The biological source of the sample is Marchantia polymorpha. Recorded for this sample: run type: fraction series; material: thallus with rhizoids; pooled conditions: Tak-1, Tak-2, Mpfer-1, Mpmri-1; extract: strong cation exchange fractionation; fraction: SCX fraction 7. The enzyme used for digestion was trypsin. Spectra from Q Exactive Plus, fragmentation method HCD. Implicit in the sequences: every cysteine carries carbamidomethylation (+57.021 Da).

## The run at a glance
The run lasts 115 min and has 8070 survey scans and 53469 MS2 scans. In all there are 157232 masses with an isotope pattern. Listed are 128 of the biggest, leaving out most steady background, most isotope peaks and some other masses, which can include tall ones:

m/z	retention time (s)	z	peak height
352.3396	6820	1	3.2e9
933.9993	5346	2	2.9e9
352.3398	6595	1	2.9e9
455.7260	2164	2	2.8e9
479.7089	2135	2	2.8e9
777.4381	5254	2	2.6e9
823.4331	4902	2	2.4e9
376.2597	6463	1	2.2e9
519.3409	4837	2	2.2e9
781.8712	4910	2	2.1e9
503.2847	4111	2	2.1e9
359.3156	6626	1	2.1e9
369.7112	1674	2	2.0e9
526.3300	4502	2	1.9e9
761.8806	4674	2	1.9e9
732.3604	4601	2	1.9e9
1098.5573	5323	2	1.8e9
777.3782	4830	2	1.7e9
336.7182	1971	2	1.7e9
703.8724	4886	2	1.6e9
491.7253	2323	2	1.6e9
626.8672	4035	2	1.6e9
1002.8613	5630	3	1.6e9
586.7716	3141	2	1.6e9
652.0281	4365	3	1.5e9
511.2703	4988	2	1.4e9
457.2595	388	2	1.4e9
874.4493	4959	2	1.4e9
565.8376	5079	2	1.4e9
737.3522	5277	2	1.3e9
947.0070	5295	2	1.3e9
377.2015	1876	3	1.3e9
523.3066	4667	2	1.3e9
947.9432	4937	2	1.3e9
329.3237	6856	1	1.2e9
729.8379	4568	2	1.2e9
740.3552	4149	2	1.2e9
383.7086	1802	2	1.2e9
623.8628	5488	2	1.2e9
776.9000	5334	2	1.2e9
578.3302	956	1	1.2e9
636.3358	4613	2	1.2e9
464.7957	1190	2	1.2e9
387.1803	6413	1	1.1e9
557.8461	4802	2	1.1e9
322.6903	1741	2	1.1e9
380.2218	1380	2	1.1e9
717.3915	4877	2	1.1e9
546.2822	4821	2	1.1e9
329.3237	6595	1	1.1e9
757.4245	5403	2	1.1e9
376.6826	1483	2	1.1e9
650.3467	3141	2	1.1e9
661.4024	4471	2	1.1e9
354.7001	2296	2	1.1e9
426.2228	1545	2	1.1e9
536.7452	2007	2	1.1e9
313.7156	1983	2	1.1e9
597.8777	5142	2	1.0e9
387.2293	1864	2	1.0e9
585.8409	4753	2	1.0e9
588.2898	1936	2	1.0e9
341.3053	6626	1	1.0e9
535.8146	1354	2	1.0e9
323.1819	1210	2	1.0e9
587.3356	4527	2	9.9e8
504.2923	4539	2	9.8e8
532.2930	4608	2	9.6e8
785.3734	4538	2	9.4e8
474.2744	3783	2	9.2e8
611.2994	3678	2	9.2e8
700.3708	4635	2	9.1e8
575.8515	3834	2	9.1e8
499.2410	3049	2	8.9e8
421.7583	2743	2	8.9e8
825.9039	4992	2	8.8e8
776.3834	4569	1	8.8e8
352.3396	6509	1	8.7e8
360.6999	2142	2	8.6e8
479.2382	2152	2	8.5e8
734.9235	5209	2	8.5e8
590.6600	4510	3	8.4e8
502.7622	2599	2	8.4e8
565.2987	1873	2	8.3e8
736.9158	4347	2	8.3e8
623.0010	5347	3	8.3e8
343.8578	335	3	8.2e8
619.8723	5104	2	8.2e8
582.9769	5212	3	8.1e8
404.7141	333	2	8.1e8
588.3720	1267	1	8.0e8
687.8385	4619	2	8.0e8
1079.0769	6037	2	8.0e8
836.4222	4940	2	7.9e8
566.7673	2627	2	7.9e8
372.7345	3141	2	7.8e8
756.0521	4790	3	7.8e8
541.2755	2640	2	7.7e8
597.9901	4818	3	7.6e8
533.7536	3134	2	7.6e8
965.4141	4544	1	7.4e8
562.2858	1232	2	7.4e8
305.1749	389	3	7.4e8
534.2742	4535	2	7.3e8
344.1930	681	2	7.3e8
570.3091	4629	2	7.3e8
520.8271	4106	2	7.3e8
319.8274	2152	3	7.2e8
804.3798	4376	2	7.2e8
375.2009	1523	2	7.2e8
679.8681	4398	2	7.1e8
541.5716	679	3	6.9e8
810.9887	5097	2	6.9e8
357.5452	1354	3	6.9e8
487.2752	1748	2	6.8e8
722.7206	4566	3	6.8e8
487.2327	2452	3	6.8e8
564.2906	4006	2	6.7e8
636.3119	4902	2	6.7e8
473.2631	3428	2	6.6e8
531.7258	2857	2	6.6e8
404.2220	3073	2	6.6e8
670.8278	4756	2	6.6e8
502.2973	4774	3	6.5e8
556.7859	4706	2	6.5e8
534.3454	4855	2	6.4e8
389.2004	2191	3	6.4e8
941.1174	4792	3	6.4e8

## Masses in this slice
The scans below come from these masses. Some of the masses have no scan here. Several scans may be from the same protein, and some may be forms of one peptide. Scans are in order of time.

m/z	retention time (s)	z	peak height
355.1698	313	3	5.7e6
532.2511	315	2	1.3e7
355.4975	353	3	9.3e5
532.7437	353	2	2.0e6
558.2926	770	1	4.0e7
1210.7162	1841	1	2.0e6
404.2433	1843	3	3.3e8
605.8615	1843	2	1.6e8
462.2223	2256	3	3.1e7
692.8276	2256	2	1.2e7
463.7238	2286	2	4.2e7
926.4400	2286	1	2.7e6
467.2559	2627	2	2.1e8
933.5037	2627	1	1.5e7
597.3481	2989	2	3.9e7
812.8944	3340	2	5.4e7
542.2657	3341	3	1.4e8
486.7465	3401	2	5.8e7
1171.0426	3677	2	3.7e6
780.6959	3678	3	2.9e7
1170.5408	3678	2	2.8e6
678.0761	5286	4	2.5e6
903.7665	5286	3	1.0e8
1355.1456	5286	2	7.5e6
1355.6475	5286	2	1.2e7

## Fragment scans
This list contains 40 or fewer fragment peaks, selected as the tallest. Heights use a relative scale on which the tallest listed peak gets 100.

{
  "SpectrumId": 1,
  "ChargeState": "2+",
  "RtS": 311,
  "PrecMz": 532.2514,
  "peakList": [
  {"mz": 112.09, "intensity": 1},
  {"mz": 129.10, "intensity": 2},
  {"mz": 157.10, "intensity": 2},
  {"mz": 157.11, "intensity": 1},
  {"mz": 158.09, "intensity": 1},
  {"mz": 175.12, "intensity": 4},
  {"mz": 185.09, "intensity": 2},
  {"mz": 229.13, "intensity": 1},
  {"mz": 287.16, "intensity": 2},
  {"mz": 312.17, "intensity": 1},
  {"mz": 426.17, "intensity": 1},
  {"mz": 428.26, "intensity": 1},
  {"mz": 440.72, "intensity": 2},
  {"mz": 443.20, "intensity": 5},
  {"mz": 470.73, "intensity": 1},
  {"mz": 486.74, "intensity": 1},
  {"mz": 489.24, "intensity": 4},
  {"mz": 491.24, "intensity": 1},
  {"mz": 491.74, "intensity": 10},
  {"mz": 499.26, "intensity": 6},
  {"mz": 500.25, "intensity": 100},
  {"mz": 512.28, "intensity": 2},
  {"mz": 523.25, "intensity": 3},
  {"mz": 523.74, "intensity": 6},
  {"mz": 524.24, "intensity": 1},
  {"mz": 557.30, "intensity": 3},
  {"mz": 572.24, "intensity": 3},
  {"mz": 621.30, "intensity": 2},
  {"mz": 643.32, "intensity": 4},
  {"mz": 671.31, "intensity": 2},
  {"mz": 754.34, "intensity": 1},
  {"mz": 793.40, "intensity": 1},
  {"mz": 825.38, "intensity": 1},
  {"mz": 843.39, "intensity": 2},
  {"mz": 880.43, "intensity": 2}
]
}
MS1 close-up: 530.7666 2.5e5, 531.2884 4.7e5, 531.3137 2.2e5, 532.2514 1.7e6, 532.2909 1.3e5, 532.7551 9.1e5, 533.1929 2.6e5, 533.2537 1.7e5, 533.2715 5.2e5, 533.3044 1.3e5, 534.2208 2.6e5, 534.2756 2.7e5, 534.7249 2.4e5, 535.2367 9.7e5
Match: RGNDEVM[+15.9949]AR (confidence 99%)
Protein: aconitate hydratase (AXG93_1409s1050, A0A176WHX0)
Peak annotations:
ion	m/z
R-NH3 immonium	112.09
y1-H2O	157.11
y1-NH3	158.09
y1	175.12
y2-NH3	229.13
b4-NH3	426.17
y4-CH4SO	428.26
b4	443.20
p-CH4SO^2	500.25
p-H2O^2	523.25
p-NH3^2	523.74
y5-CH4SO	557.30
b5	572.24
y5	621.30
a6	643.32
b6	671.31
b7-CH4SO	754.34
y8-CH4SO	843.39

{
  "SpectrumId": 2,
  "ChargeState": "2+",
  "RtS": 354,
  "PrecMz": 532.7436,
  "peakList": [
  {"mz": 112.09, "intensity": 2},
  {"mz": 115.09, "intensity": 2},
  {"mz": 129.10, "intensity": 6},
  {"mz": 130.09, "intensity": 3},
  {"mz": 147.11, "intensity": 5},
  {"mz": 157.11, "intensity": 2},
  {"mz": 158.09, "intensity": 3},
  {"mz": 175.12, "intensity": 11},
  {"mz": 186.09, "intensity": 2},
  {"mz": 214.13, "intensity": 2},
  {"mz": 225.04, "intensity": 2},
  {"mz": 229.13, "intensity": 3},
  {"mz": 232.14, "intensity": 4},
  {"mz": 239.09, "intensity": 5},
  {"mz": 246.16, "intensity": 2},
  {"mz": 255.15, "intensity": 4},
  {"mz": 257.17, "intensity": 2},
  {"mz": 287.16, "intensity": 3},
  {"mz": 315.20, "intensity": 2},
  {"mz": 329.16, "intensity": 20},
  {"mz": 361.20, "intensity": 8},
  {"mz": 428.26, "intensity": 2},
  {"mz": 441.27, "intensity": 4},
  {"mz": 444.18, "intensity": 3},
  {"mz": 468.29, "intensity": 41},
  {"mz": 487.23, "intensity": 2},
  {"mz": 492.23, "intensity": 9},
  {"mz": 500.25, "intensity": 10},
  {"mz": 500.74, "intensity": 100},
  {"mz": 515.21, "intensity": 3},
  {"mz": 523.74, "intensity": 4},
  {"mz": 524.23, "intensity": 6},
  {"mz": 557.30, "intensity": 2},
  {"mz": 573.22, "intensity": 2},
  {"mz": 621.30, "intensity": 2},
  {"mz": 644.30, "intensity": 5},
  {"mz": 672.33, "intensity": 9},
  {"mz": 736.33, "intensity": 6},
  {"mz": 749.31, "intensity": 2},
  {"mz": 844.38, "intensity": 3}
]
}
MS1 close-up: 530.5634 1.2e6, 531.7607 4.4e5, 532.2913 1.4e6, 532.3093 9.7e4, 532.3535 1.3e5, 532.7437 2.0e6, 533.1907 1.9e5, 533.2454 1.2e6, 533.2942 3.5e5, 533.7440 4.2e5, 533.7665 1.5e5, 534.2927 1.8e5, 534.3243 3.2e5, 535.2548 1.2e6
Compared with scan 1, this peptide measures about 0.98 Da heavier. The peaks in common include scan 1's y1 and y5. Shifted by that mass: that scan's b4 to 444.18, b5 to 573.22.
Match: RGN[+0.9840]DEVM[+15.9949]AR (confidence 99%)
Protein: aconitate hydratase (AXG93_1409s1050, A0A176WHX0)
Peak annotations:
ion	m/z
R-NH3 immonium	112.09
y1-H2O	157.11
y1-NH3	158.09
y1	175.12
b2	214.13
y2-NH3	229.13
y2	246.16
b3	329.16
y4-CH4SO	428.26
b4	444.18
p-CH4SO^2	500.74
p-H2O^2	523.74
p-NH3^2	524.23
y5-CH4SO	557.30
b5	573.22
y5	621.30
y6-CH4SO	672.33
y6	736.33
y8-CH4SO	844.38

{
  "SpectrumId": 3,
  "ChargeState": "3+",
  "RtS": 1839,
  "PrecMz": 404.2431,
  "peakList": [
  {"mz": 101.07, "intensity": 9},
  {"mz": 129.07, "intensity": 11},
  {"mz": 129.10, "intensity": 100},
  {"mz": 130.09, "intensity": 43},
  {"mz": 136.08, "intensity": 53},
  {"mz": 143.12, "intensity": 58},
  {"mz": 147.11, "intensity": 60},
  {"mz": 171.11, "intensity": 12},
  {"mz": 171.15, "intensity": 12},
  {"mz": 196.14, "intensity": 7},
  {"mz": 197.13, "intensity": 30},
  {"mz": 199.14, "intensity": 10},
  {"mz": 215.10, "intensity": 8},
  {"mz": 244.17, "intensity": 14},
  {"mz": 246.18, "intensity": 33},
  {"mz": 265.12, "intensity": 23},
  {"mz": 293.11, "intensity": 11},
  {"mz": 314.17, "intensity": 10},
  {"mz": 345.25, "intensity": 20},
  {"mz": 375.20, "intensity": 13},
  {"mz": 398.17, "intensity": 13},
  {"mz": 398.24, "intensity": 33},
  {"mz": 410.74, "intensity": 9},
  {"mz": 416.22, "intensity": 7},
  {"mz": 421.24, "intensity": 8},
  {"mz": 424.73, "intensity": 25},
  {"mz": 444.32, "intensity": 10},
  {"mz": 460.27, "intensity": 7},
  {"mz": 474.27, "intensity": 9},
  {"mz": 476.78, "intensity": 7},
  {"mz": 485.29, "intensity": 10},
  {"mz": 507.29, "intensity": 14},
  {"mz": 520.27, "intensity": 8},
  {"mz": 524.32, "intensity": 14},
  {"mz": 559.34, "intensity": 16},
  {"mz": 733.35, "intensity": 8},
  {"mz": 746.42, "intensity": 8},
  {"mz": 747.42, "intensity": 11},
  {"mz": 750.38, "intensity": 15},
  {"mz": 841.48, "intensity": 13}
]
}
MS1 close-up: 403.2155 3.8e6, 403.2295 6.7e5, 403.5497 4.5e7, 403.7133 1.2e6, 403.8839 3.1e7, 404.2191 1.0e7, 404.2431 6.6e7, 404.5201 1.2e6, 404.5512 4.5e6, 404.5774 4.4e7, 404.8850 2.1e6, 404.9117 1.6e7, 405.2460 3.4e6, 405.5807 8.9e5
Match: QIKPGQDVVVK (confidence 99%)
Protein: aconitate hydratase (AXG93_1409s1050, A0A176WHX0)
Peak annotations:
ion	m/z
a1	101.07
y1-H2O	129.10
y1-NH3	130.09
y1	147.11
internal-VV-CO	171.15
internal-VV	199.14
internal-DV	215.10
y2	246.18
internal-DVV	314.17
y3	345.25
b7-H2O^2	375.20
internal-PGQD	398.17
p-H2O^3	398.24
y8^2	421.24
b8-H2O^2	424.73
y4	444.32
b9-H2O^2	474.27
y9-NH3^2	476.78
y9^2	485.29
b5-NH3	507.29
b5	524.32
y5	559.34
b7-NH3	750.38
y8	841.48

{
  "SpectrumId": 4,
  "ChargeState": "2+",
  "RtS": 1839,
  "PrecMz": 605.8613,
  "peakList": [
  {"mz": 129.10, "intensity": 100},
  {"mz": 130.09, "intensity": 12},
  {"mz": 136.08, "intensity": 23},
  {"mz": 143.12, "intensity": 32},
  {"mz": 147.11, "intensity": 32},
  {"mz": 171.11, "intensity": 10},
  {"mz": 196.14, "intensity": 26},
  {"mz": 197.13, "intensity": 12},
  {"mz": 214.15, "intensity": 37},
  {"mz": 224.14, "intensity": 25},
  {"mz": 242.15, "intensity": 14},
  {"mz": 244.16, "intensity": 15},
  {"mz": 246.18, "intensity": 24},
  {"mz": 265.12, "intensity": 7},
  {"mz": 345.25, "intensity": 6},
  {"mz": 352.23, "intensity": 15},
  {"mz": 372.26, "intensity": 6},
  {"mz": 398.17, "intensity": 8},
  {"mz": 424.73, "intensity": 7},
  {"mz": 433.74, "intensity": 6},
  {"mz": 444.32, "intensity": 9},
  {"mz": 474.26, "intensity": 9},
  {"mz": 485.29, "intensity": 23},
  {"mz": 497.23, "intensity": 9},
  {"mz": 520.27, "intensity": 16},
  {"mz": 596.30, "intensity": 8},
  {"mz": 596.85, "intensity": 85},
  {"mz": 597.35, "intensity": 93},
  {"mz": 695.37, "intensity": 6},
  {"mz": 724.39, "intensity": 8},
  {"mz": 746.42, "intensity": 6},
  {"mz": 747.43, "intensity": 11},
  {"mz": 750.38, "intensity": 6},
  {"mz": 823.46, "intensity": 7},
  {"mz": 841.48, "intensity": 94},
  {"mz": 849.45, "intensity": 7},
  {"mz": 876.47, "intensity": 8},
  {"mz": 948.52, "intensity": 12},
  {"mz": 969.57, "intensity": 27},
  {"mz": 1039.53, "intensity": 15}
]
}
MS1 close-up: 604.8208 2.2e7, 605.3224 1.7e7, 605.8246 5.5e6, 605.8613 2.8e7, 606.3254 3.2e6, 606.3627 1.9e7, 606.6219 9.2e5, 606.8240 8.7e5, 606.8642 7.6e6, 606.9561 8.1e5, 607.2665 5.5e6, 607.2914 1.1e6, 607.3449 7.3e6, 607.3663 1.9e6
Same neutral mass as scan 3, in a different charge state and at about the same time. The peaks in common include scan 3's y1, y2, y3, y4, y8 and y9^2.
Match: QIKPGQDVVVK (confidence 99%)
Protein: aconitate hydratase (AXG93_1409s1050, A0A176WHX0)
Peak annotations:
ion	m/z
y1-H2O	129.10
y1-NH3	130.09
y1	147.11
a2	214.15
b2-H2O	224.14
b2	242.15
y2	246.18
y3	345.25
b3-H2O	352.23
internal-PGQD	398.17
b8-H2O^2	424.73
b8^2	433.74
y4	444.32
b9-H2O^2	474.26
y9^2	485.29
internal-PGQDV	497.23
internal-PGQDVV	596.30
p-H2O^2	596.85
p-NH3^2	597.35
b7-NH3	750.38
y8-H2O	823.46
y8	841.48
b8-NH3	849.45
b9-NH3	948.52
y9	969.57

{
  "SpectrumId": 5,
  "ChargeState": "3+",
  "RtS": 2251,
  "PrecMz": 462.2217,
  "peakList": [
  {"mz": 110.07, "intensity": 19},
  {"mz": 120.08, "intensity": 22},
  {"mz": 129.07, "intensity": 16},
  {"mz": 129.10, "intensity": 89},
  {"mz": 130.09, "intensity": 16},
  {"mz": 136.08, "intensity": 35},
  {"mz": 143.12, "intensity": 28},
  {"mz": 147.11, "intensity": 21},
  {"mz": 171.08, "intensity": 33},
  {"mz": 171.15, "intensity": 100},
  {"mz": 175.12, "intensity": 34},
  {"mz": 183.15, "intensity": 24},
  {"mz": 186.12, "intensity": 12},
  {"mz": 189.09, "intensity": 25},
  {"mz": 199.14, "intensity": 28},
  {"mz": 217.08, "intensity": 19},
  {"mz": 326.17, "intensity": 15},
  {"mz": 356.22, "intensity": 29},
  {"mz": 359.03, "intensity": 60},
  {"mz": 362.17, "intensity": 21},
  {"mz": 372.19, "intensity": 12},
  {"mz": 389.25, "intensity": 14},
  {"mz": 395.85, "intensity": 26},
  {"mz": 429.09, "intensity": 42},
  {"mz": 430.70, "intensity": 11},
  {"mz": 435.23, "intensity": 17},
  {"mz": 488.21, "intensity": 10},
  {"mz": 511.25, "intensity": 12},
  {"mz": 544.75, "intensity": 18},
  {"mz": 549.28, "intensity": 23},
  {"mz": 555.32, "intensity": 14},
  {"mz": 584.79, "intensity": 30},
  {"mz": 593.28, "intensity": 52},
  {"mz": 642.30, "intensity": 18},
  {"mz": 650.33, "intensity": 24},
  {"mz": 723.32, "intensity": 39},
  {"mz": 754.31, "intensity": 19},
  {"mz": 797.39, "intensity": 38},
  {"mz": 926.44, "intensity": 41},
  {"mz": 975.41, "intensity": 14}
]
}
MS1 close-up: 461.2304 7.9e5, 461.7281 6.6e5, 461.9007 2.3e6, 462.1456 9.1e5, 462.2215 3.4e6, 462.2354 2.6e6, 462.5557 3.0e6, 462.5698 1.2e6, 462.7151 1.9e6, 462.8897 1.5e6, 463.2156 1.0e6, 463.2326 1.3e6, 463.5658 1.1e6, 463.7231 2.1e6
Match: TDGGKEFTCTLR (confidence 99%)
Protein: aconitate hydratase (AXG93_1409s1050, A0A176WHX0)
Peak annotations:
ion	m/z
F immonium	120.08
y1	175.12
y3-H2O^2	186.12
a2	189.09
b2	217.08
internal-GGKE	372.19
y3	389.25
y4	549.28
y10^2	584.79
y11^2	642.30
y5	650.33
y6	797.39
y7	926.44

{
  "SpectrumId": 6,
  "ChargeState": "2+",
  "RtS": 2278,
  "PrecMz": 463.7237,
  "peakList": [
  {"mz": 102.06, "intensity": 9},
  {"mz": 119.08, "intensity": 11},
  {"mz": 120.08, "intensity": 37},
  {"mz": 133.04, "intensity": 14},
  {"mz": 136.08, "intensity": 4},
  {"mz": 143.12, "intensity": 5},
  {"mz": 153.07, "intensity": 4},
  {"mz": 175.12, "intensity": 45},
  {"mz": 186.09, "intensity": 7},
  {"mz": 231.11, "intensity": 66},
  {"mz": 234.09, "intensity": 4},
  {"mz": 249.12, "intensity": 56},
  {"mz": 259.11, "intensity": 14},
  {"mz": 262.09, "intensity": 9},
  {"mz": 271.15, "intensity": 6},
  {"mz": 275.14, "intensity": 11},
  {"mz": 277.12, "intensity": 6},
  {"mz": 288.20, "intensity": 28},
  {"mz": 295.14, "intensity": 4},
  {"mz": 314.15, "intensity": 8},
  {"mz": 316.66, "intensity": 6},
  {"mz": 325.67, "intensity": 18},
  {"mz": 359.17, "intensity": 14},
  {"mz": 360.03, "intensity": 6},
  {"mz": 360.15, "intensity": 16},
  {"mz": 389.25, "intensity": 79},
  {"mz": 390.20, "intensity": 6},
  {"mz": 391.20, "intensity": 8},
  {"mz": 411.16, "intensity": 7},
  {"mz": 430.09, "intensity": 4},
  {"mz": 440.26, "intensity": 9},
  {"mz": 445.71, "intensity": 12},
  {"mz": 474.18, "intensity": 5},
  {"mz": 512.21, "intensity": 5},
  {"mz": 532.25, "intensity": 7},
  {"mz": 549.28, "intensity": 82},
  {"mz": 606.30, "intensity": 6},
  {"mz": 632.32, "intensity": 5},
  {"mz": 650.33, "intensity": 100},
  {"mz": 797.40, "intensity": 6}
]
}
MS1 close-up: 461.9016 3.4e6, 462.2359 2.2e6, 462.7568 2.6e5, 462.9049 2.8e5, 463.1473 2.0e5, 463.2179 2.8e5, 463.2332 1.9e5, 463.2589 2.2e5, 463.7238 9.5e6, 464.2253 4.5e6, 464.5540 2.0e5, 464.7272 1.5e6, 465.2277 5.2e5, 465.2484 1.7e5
Compared with scan 5, the neutral mass is about 458.21 Da lighter. Shared peaks include that scan's y1, y3, y4, y5 and y6.
Match: EFTCTLR (confidence 99%)
Protein: aconitate hydratase (AXG93_1409s1050, A0A176WHX0)
Peak annotations:
ion	m/z
a1	102.06
F immonium	120.08
C(cam) immonium	133.04
y1	175.12
internal-TC-CO	234.09
a2	249.12
b2-H2O	259.11
internal-TC	262.09
y4^2	275.14
b2	277.12
y2	288.20
y5-H2O^2	316.66
y5^2	325.67
b3-H2O	360.15
y3	389.25
y6-H2O^2	390.20
y4-NH3	532.25
y4	549.28
y5-H2O	632.32
y5	650.33
y6	797.40

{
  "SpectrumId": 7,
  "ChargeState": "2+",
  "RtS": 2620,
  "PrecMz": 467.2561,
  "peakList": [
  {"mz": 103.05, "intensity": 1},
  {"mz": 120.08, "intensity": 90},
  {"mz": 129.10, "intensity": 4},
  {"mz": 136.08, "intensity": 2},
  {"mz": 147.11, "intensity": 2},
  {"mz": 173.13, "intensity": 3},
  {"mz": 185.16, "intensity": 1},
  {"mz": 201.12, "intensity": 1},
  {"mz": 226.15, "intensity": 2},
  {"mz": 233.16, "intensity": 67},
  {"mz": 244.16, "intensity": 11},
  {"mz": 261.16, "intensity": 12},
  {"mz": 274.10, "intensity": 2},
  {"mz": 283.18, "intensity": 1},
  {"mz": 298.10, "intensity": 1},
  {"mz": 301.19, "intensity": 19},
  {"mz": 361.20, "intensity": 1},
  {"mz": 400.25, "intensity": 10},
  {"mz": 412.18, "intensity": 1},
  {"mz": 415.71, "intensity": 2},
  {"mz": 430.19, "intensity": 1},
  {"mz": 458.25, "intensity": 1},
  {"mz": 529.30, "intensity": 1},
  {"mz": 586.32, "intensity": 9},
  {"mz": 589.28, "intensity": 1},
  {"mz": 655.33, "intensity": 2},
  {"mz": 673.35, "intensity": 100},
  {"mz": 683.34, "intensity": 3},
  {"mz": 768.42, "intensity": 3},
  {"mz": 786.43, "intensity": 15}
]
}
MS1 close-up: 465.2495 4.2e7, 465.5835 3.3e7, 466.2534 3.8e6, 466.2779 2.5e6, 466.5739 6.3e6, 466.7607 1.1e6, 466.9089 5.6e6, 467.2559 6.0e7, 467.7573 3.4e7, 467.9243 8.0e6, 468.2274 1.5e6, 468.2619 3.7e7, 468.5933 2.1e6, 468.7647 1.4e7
Match: FLSGEVGPK (confidence 99%)
Protein: aconitate hydratase (AXG93_1409s1050, A0A176WHX0)
Peak annotations:
ion	m/z
F immonium	120.08
y1-H2O	129.10
y1	147.11
internal-LS-CO	173.13
internal-LS	201.12
y2-H2O	226.15
a2	233.16
y2	244.16
b2	261.16
internal-SGE	274.10
y3-H2O	283.18
y3	301.19
y4	400.25
p-H2O^2	458.25
y5	529.30
y6	586.32
y7-H2O	655.33
y7	673.35
y8-H2O	768.42
y8	786.43

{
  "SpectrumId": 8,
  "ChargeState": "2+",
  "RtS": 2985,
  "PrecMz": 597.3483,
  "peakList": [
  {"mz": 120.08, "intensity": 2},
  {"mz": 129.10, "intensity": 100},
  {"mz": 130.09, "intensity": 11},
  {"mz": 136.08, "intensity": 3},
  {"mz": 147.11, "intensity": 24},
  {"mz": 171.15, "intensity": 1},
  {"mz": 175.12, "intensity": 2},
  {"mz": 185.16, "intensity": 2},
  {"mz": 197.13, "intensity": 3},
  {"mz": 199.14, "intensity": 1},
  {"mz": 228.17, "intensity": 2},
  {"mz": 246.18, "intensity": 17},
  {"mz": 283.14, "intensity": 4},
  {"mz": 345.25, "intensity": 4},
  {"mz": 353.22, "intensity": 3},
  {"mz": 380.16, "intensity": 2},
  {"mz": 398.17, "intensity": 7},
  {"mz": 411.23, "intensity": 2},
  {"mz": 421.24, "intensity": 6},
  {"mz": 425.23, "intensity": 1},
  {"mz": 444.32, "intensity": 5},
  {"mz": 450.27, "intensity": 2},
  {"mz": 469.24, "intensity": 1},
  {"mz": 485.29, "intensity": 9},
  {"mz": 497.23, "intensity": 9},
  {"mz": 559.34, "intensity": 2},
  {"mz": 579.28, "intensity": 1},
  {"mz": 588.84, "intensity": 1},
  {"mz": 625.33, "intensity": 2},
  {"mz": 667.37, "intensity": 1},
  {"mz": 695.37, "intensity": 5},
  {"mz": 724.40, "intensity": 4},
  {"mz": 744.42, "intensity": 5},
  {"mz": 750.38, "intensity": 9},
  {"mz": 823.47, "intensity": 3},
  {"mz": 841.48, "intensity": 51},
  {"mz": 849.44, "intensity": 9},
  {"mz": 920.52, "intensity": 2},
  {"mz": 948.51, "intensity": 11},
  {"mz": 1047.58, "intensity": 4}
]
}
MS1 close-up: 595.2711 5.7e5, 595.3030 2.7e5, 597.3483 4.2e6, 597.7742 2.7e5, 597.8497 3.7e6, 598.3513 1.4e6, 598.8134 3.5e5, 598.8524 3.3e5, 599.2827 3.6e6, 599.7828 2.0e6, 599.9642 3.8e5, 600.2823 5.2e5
Relative to scan 3, this peptide measures about 17.03 Da lighter. Shared peaks include scan 3's y1, y2, y3, y4, y5, y8, y8^2 and y9^2.
Match: [-17.0265]-QIKPGQDVVVK (confidence 99%)
Protein: aconitate hydratase (AXG93_1409s1050, A0A176WHX0)
Peak annotations:
ion	m/z
y1-H2O	129.10
y1-NH3	130.09
y1	147.11
internal-VV-CO	171.15
a2	197.13
internal-VV	199.14
y2-H2O	228.17
y2	246.18
internal-PGQ	283.14
y3	345.25
b3	353.22
internal-PGQD	398.17
y8^2	421.24
b8^2	425.23
y4	444.32
b4	450.27
y9^2	485.29
internal-PGQDV	497.23
y5	559.34
p-NH3^2	588.84
y7	744.42
b7	750.38
y8-H2O	823.47
y8	841.48
b8	849.44
a9	920.52
b9	948.51
b10	1047.58

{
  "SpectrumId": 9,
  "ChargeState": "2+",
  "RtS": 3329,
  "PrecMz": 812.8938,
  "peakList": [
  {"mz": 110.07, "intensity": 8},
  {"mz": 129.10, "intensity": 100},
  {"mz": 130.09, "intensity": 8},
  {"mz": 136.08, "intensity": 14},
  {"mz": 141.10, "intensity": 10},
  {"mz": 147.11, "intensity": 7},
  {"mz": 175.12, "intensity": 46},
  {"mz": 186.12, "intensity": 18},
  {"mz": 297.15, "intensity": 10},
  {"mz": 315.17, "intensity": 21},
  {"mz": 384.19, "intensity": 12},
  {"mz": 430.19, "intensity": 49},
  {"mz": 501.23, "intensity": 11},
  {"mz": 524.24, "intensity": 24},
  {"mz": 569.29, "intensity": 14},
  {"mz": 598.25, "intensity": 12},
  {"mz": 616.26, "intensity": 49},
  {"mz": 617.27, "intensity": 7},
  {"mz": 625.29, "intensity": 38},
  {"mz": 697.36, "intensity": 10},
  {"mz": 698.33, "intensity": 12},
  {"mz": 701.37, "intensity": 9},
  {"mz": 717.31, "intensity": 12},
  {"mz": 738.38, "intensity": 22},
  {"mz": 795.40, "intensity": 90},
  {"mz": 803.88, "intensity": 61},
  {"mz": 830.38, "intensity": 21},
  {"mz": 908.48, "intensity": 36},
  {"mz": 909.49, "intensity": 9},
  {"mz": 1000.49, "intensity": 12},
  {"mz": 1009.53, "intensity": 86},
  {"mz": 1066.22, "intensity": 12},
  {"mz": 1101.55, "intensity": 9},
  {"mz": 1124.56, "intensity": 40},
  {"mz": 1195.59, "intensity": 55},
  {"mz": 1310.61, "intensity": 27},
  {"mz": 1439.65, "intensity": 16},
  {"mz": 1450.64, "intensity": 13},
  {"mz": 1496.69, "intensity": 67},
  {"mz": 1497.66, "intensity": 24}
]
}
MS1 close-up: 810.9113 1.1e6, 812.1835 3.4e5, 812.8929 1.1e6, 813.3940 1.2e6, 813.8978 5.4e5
Match: KGEDADTLGLTGYER (confidence 99%)
Protein: aconitate hydratase (AXG93_1409s1050, A0A176WHX0)
Peak annotations:
ion	m/z
Y immonium	136.08
y1	175.12
b2	186.12
b3-H2O	297.15
b3	315.17
b4	430.19
b5	501.23
y4	524.24
b6-H2O	598.25
b6	616.26
y5	625.29
b7	717.31
y6	738.38
y7	795.40
p-H2O^2	803.88
b8	830.38
y8	908.48
b10	1000.49
y9	1009.53
b11	1101.55
y10	1124.56
y11	1195.59
y12	1310.61
y13	1439.65
y14	1496.69

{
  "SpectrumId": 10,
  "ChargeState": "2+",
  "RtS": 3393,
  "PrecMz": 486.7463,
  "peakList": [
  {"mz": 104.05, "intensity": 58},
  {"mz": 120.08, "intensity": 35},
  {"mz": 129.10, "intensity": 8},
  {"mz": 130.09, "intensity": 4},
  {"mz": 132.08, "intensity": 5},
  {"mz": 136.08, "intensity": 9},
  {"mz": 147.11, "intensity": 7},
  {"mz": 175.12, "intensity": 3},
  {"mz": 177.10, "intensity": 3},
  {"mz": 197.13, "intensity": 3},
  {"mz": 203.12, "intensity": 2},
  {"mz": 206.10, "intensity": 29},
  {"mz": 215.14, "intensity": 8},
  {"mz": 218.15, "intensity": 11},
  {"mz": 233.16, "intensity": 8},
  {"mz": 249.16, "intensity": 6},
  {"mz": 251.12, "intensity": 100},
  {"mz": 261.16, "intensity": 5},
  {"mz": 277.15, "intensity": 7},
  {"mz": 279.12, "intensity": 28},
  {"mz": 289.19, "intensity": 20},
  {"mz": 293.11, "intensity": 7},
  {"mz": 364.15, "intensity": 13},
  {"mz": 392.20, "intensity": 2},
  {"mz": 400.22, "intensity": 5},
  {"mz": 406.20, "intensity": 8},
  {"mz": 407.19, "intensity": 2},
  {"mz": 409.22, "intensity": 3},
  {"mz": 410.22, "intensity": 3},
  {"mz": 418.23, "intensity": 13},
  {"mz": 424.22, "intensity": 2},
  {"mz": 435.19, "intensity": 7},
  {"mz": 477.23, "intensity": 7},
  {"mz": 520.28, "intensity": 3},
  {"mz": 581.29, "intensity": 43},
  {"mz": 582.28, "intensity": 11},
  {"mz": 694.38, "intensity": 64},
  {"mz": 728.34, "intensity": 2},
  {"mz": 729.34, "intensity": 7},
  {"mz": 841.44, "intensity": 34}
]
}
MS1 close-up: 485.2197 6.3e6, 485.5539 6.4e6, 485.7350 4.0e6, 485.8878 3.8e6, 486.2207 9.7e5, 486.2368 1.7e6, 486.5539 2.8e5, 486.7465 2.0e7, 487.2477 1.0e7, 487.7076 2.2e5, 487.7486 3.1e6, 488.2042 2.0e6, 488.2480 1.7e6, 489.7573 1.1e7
Match: MFIYEAAK (confidence 99%)
Protein: aconitate hydratase (AXG93_1409s1050, A0A176WHX0)
Peak annotations:
ion	m/z
M immonium	104.05
F immonium	120.08
y1-H2O	129.10
y1-NH3	130.09
Y immonium	136.08
y1	147.11
y2	218.15
internal-FI-CO	233.16
internal-IY-CO	249.16
a2	251.12
internal-FI	261.16
internal-IY	277.15
b2	279.12
y3	289.19
internal-YE	293.11
internal-YEA	364.15
b3	392.20
y4-H2O	400.22
internal-IYE	406.20
y4	418.23
internal-FIY	424.22
internal-YEAA	435.19
internal-IYEA	477.23
y5	581.29
y6	694.38
y7	841.44

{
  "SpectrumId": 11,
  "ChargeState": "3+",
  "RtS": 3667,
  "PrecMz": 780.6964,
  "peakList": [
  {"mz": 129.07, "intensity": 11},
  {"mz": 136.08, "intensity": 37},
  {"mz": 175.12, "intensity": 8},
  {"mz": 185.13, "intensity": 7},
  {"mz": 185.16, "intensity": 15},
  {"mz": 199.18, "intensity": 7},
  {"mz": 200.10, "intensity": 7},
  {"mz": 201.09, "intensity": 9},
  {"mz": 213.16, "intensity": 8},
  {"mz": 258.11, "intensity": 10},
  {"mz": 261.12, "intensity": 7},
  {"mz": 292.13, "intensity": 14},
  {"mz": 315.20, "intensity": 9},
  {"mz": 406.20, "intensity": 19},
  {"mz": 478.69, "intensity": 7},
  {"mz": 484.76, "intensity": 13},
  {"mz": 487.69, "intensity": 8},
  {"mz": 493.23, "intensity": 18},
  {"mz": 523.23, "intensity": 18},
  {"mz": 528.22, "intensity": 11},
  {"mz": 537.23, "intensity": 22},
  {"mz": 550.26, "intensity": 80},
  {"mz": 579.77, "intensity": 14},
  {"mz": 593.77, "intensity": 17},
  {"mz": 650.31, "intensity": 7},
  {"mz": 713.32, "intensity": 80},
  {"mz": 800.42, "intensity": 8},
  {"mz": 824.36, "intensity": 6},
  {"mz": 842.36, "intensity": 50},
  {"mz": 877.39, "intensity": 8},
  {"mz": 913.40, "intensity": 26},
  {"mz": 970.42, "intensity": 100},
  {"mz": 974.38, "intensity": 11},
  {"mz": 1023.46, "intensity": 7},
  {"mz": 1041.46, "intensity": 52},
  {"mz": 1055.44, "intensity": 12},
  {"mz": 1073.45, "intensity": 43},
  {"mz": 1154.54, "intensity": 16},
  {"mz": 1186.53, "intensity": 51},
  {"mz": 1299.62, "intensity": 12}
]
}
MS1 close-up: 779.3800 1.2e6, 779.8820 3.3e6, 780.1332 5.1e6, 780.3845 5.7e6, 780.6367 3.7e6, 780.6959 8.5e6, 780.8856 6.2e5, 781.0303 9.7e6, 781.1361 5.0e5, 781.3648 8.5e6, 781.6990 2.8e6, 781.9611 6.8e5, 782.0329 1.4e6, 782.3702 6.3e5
Match: YQEEGHETVILAGAEYGSGSSR (confidence 99%)
Protein: aconitate hydratase (AXG93_1409s1050, A0A176WHX0)
Peak annotations:
ion	m/z
internal-AG	129.07
Y immonium	136.08
y1	175.12
internal-LA	185.13
internal-VI-CO	185.16
internal-AGA	200.10
internal-AE	201.09
internal-VI	213.16
internal-QE	258.11
b2	292.13
y4	406.20
b8-H2O^2	478.69
b8^2	487.69
y5	493.23
b9-H2O^2	528.22
b9^2	537.23
y6	550.26
b10^2	593.77
b11^2	650.31
y7	713.32
y8-H2O	824.36
y8	842.36
y9	913.40
y10	970.42
b8	974.38
y11	1041.46
b9-H2O	1055.44
b9	1073.45
y12	1154.54
b10	1186.53
b11	1299.62

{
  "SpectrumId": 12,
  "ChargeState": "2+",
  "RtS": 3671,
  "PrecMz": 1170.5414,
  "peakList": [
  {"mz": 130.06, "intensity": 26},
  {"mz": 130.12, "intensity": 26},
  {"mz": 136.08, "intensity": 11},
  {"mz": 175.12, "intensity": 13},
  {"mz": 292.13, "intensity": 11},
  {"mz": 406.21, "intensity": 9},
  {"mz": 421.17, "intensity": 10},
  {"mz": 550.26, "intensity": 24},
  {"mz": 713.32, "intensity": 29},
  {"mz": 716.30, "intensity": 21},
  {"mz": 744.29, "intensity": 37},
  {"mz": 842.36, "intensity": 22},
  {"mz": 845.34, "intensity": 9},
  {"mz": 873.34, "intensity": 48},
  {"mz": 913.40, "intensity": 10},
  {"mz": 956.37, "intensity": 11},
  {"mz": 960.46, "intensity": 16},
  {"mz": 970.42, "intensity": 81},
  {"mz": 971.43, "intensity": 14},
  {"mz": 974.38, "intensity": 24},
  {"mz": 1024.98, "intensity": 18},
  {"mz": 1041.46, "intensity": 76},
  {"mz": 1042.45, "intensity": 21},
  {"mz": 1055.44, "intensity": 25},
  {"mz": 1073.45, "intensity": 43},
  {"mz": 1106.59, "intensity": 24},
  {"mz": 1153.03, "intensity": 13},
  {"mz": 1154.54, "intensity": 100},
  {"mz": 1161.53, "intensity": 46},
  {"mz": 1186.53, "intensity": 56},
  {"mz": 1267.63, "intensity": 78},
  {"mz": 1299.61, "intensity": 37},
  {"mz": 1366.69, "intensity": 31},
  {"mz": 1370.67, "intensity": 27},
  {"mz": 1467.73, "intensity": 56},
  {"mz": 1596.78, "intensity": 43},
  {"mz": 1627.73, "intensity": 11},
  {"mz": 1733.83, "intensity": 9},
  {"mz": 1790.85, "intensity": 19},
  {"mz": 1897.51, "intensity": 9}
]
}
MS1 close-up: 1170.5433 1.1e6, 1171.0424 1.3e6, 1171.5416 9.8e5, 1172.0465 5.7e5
The same neutral mass as scan 11, at another charge and at about the same time. Shared peaks include that scan's y4, y6, y7, y8, y9, y10, y11 and y12.
Match: YQEEGHETVILAGAEYGSGSSR (confidence 99%)
Protein: aconitate hydratase (AXG93_1409s1050, A0A176WHX0)
Peak annotations:
ion	m/z
Y immonium	136.08
y1	175.12
b2	292.13
y4	406.21
b3	421.17
y6	550.26
y7	713.32
a6	716.30
b6	744.29
y8	842.36
a7	845.34
b7	873.34
y9	913.40
b8-H2O	956.37
y19^2	960.46
y10	970.42
b8	974.38
y20^2	1024.98
y11	1041.46
b9-H2O	1055.44
b9	1073.45
y12	1154.54
p-H2O^2	1161.53
b10	1186.53
y13	1267.63
b11	1299.61
y14	1366.69
b12	1370.67
y15	1467.73
y16	1596.78
b15	1627.73
y17	1733.83
b16	1790.85

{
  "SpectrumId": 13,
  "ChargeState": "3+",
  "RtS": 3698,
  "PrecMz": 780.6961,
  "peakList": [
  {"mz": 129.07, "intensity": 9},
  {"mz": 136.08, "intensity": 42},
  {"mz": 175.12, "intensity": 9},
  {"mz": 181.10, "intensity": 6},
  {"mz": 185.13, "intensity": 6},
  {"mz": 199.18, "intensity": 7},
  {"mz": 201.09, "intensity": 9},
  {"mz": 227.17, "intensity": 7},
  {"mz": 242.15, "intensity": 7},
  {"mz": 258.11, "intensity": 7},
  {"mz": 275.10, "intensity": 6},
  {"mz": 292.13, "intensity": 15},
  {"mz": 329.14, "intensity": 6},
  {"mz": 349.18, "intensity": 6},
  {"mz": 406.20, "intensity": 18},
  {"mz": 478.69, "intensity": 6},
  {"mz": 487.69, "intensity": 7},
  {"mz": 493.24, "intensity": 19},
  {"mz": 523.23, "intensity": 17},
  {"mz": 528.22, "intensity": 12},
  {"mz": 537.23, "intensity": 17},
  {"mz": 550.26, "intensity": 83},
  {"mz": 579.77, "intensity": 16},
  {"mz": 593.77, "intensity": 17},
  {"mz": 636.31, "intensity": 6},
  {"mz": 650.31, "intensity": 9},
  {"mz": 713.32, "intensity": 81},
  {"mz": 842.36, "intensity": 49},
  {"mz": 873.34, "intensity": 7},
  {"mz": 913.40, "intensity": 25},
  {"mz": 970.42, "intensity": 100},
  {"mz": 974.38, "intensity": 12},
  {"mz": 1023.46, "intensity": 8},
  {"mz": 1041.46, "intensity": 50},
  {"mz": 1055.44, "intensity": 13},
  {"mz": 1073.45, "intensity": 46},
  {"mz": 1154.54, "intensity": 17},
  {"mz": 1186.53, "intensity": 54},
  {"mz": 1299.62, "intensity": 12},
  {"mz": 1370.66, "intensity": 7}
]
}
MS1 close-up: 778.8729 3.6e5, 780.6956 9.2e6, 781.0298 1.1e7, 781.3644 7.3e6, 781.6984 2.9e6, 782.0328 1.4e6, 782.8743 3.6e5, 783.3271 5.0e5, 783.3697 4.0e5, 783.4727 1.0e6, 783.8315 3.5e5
The same precursor as scan 11. Recurring here: scan 11's y5, y6, y7, y8, y9, y10, y11 and y12.
Match: YQEEGHETVILAGAEYGSGSSR (confidence 99%)
Protein: aconitate hydratase (AXG93_1409s1050, A0A176WHX0)
Peak annotations:
ion	m/z
internal-AG	129.07
Y immonium	136.08
y1	175.12
internal-LA	185.13
internal-IL-CO	199.18
internal-AE	201.09
internal-IL	227.17
internal-LAG	242.15
internal-QE	258.11
b2-NH3	275.10
b2	292.13
internal-AGAE	329.14
y3	349.18
y4	406.20
b8-H2O^2	478.69
b8^2	487.69
y5	493.24
b9-H2O^2	528.22
b9^2	537.23
y6	550.26
b10^2	593.77
b11^2	650.31
y7	713.32
y8	842.36
b7	873.34
y9	913.40
y10	970.42
b8	974.38
y11	1041.46
b9-H2O	1055.44
b9	1073.45
y12	1154.54
b10	1186.53
b11	1299.62
b12	1370.66

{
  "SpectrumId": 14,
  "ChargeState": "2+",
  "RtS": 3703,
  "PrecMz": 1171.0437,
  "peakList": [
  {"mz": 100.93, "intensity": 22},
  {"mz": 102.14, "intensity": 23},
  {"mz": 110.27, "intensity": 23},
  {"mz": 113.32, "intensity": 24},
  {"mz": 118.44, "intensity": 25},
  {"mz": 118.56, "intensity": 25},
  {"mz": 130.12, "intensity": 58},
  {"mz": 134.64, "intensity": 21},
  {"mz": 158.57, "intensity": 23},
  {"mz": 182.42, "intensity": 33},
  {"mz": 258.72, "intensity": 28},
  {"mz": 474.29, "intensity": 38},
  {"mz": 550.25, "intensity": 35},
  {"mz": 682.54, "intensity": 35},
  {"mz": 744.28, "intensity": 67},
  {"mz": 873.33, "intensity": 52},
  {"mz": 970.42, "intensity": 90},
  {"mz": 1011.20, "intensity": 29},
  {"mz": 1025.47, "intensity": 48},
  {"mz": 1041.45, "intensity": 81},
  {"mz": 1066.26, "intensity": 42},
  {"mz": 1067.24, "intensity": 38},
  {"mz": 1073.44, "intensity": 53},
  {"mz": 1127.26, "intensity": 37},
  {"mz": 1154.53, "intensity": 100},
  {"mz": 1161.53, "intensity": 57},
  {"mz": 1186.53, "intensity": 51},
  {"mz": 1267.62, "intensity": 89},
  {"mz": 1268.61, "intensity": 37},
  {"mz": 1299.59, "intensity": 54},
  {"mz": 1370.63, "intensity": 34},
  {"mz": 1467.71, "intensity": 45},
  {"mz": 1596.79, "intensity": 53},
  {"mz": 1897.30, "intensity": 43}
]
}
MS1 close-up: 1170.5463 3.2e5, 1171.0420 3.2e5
Match: YQEEGHETVILAGAEYGSGSSR selected as M+1 (confidence 90%)
Protein: aconitate hydratase (AXG93_1409s1050, A0A176WHX0)
Peak annotations:
ion	m/z
y6	550.25
b6	744.28
b7	873.33
y10	970.42
y11	1041.45
b9	1073.44
y12	1154.53
p-H2O^2	1161.53
b10	1186.53
y13	1267.62
b11	1299.59
b12	1370.63
y15	1467.71
y16	1596.79

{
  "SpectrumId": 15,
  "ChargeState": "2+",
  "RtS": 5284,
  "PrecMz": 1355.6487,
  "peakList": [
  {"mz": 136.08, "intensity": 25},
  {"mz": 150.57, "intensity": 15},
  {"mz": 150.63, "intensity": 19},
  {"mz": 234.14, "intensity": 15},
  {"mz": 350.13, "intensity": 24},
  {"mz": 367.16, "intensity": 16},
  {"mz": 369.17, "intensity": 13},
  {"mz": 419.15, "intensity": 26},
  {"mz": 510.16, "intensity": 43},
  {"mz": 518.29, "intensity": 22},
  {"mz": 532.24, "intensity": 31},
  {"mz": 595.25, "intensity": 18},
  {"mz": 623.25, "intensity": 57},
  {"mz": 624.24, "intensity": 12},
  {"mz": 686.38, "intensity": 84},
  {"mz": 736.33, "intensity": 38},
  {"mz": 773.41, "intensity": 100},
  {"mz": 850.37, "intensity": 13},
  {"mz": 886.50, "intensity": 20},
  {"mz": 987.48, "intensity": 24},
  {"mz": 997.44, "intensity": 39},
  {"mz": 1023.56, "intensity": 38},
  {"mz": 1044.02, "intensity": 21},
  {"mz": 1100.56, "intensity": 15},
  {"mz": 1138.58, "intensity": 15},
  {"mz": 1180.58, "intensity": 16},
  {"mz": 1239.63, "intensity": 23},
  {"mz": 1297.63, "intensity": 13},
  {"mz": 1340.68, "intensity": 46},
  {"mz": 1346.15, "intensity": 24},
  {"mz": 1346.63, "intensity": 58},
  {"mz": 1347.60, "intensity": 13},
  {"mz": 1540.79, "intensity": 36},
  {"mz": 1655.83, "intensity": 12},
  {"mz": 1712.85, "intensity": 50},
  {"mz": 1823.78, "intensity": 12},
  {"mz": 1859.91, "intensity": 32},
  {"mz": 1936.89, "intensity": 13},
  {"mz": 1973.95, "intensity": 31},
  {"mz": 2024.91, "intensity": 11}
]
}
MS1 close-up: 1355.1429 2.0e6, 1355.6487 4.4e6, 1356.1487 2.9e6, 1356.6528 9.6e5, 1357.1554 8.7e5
Match: DAYCLLNFGDSITTDHISPAGNISK selected as M+1 (confidence 99%)
Protein: aconitate hydratase (AXG93_1409s1050, A0A176WHX0)
Peak annotations:
ion	m/z
Y immonium	136.08
y2	234.14
b3	350.13
b4	510.16
y5	518.29
a5	595.25
b5	623.25
y7	686.38
b6	736.33
y8	773.41
b7	850.37
y9	886.50
y19^2	987.48
b8	997.44
y10	1023.56
y20^2	1044.02
y21^2	1100.56
y11	1138.58
y22^2	1180.58
y12	1239.63
y24^2	1297.63
y13	1340.68
p-H2O^2	1346.15
p-NH3^2	1346.63
y15	1540.79
y16	1655.83
y17	1712.85
b16	1823.78
y18	1859.91
b17	1936.89
y19	1973.95

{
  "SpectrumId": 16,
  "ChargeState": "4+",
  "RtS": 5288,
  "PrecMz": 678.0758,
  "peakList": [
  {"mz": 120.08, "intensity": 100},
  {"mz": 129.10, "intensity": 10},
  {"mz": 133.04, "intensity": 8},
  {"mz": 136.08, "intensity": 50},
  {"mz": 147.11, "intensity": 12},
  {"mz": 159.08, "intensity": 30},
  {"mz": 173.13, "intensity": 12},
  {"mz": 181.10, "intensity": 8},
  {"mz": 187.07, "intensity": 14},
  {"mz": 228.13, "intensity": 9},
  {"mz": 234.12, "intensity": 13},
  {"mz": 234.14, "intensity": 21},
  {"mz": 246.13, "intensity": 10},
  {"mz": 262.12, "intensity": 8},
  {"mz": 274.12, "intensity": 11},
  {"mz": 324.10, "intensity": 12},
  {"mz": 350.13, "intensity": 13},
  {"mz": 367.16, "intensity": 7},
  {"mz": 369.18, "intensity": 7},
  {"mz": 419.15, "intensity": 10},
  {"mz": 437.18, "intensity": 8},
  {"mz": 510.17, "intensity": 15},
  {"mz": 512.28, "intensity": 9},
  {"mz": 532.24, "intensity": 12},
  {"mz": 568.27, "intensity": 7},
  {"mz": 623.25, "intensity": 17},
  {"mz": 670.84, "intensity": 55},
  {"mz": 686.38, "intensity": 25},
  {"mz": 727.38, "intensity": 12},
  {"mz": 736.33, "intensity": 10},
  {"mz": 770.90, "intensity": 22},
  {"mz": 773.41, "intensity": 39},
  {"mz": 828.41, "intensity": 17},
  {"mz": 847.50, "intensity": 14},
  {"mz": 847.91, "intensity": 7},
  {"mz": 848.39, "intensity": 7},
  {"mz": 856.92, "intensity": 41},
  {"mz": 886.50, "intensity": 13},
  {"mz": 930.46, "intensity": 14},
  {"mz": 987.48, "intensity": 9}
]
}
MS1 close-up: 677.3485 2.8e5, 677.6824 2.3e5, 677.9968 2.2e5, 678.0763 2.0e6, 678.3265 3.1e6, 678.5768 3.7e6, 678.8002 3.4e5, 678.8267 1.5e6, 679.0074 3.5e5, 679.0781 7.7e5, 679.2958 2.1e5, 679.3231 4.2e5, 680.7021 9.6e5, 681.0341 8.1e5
Match: DAYCLLNFGDSITTDHISPAGNISK (confidence 99%)
Protein: aconitate hydratase (AXG93_1409s1050, A0A176WHX0)
Peak annotations:
ion	m/z
F immonium	120.08
y1-H2O	129.10
C(cam) immonium	133.04
Y immonium	136.08
y1	147.11
a2	159.08
b2	187.07
internal-LN	228.13
internal-NF-CO	234.12
y2	234.14
internal-CL-CO	246.13
internal-NF	262.12
internal-CL	274.12
internal-YC	324.10
b3	350.13
internal-YCL	437.18
b4	510.17
y10^2	512.28
b5	623.25
y13^2	670.84
y7	686.38
y14^2	727.38
b6	736.33
y15^2	770.90
y8	773.41
y16^2	828.41
y17-H2O^2	847.91
y17^2	856.92
y9	886.50
y18^2	930.46
y19^2	987.48

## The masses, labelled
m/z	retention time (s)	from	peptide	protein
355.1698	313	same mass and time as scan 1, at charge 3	RGNDEVM[+15.9949]AR	aconitate hydratase (A0A176WHX0)
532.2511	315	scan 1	RGNDEVM[+15.9949]AR	aconitate hydratase (A0A176WHX0)
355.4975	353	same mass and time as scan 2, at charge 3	RGN[+0.9840]DEVM[+15.9949]AR	aconitate hydratase (A0A176WHX0)
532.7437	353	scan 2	RGN[+0.9840]DEVM[+15.9949]AR	aconitate hydratase (A0A176WHX0)
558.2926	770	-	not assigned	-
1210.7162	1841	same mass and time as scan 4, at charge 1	QIKPGQDVVVK	aconitate hydratase (A0A176WHX0)
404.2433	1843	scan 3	QIKPGQDVVVK	aconitate hydratase (A0A176WHX0)
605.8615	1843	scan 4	QIKPGQDVVVK	aconitate hydratase (A0A176WHX0)
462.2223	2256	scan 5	TDGGKEFTCTLR	aconitate hydratase (A0A176WHX0)
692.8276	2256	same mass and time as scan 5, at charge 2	TDGGKEFTCTLR	aconitate hydratase (A0A176WHX0)
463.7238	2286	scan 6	EFTCTLR	aconitate hydratase (A0A176WHX0)
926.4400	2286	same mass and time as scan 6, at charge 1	EFTCTLR	aconitate hydratase (A0A176WHX0)
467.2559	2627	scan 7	FLSGEVGPK	aconitate hydratase (A0A176WHX0)
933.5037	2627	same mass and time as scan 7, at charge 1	FLSGEVGPK	aconitate hydratase (A0A176WHX0)
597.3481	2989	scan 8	[-17.0265]-QIKPGQDVVVK	aconitate hydratase (A0A176WHX0)
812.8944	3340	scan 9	KGEDADTLGLTGYER	aconitate hydratase (A0A176WHX0)
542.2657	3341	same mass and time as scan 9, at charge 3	KGEDADTLGLTGYER	aconitate hydratase (A0A176WHX0)
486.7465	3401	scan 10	MFIYEAAK	aconitate hydratase (A0A176WHX0)
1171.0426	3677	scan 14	YQEEGHETVILAGAEYGSGSSR selected as M+1	aconitate hydratase (A0A176WHX0)
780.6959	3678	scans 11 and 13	YQEEGHETVILAGAEYGSGSSR	aconitate hydratase (A0A176WHX0)
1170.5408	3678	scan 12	YQEEGHETVILAGAEYGSGSSR	aconitate hydratase (A0A176WHX0)
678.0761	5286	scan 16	DAYCLLNFGDSITTDHISPAGNISK	aconitate hydratase (A0A176WHX0)
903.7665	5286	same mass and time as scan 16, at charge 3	DAYCLLNFGDSITTDHISPAGNISK	aconitate hydratase (A0A176WHX0)
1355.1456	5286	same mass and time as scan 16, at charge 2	DAYCLLNFGDSITTDHISPAGNISK	aconitate hydratase (A0A176WHX0)
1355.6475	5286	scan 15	DAYCLLNFGDSITTDHISPAGNISK selected as M+1	aconitate hydratase (A0A176WHX0)

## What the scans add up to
- Scans 1, 2, 3, 4, 5, 6, 7, 8, 9, 10, 11, 12, 13, 14, 15 and 16: 9 peptides of aconitate hydratase (AXG93_1409s1050, A0A176WHX0). These scans cover residues 902-926, 951-959, 971-979, 989-996, 998-1019, 1059-1073 and 1084-1106 of its 1132 residues.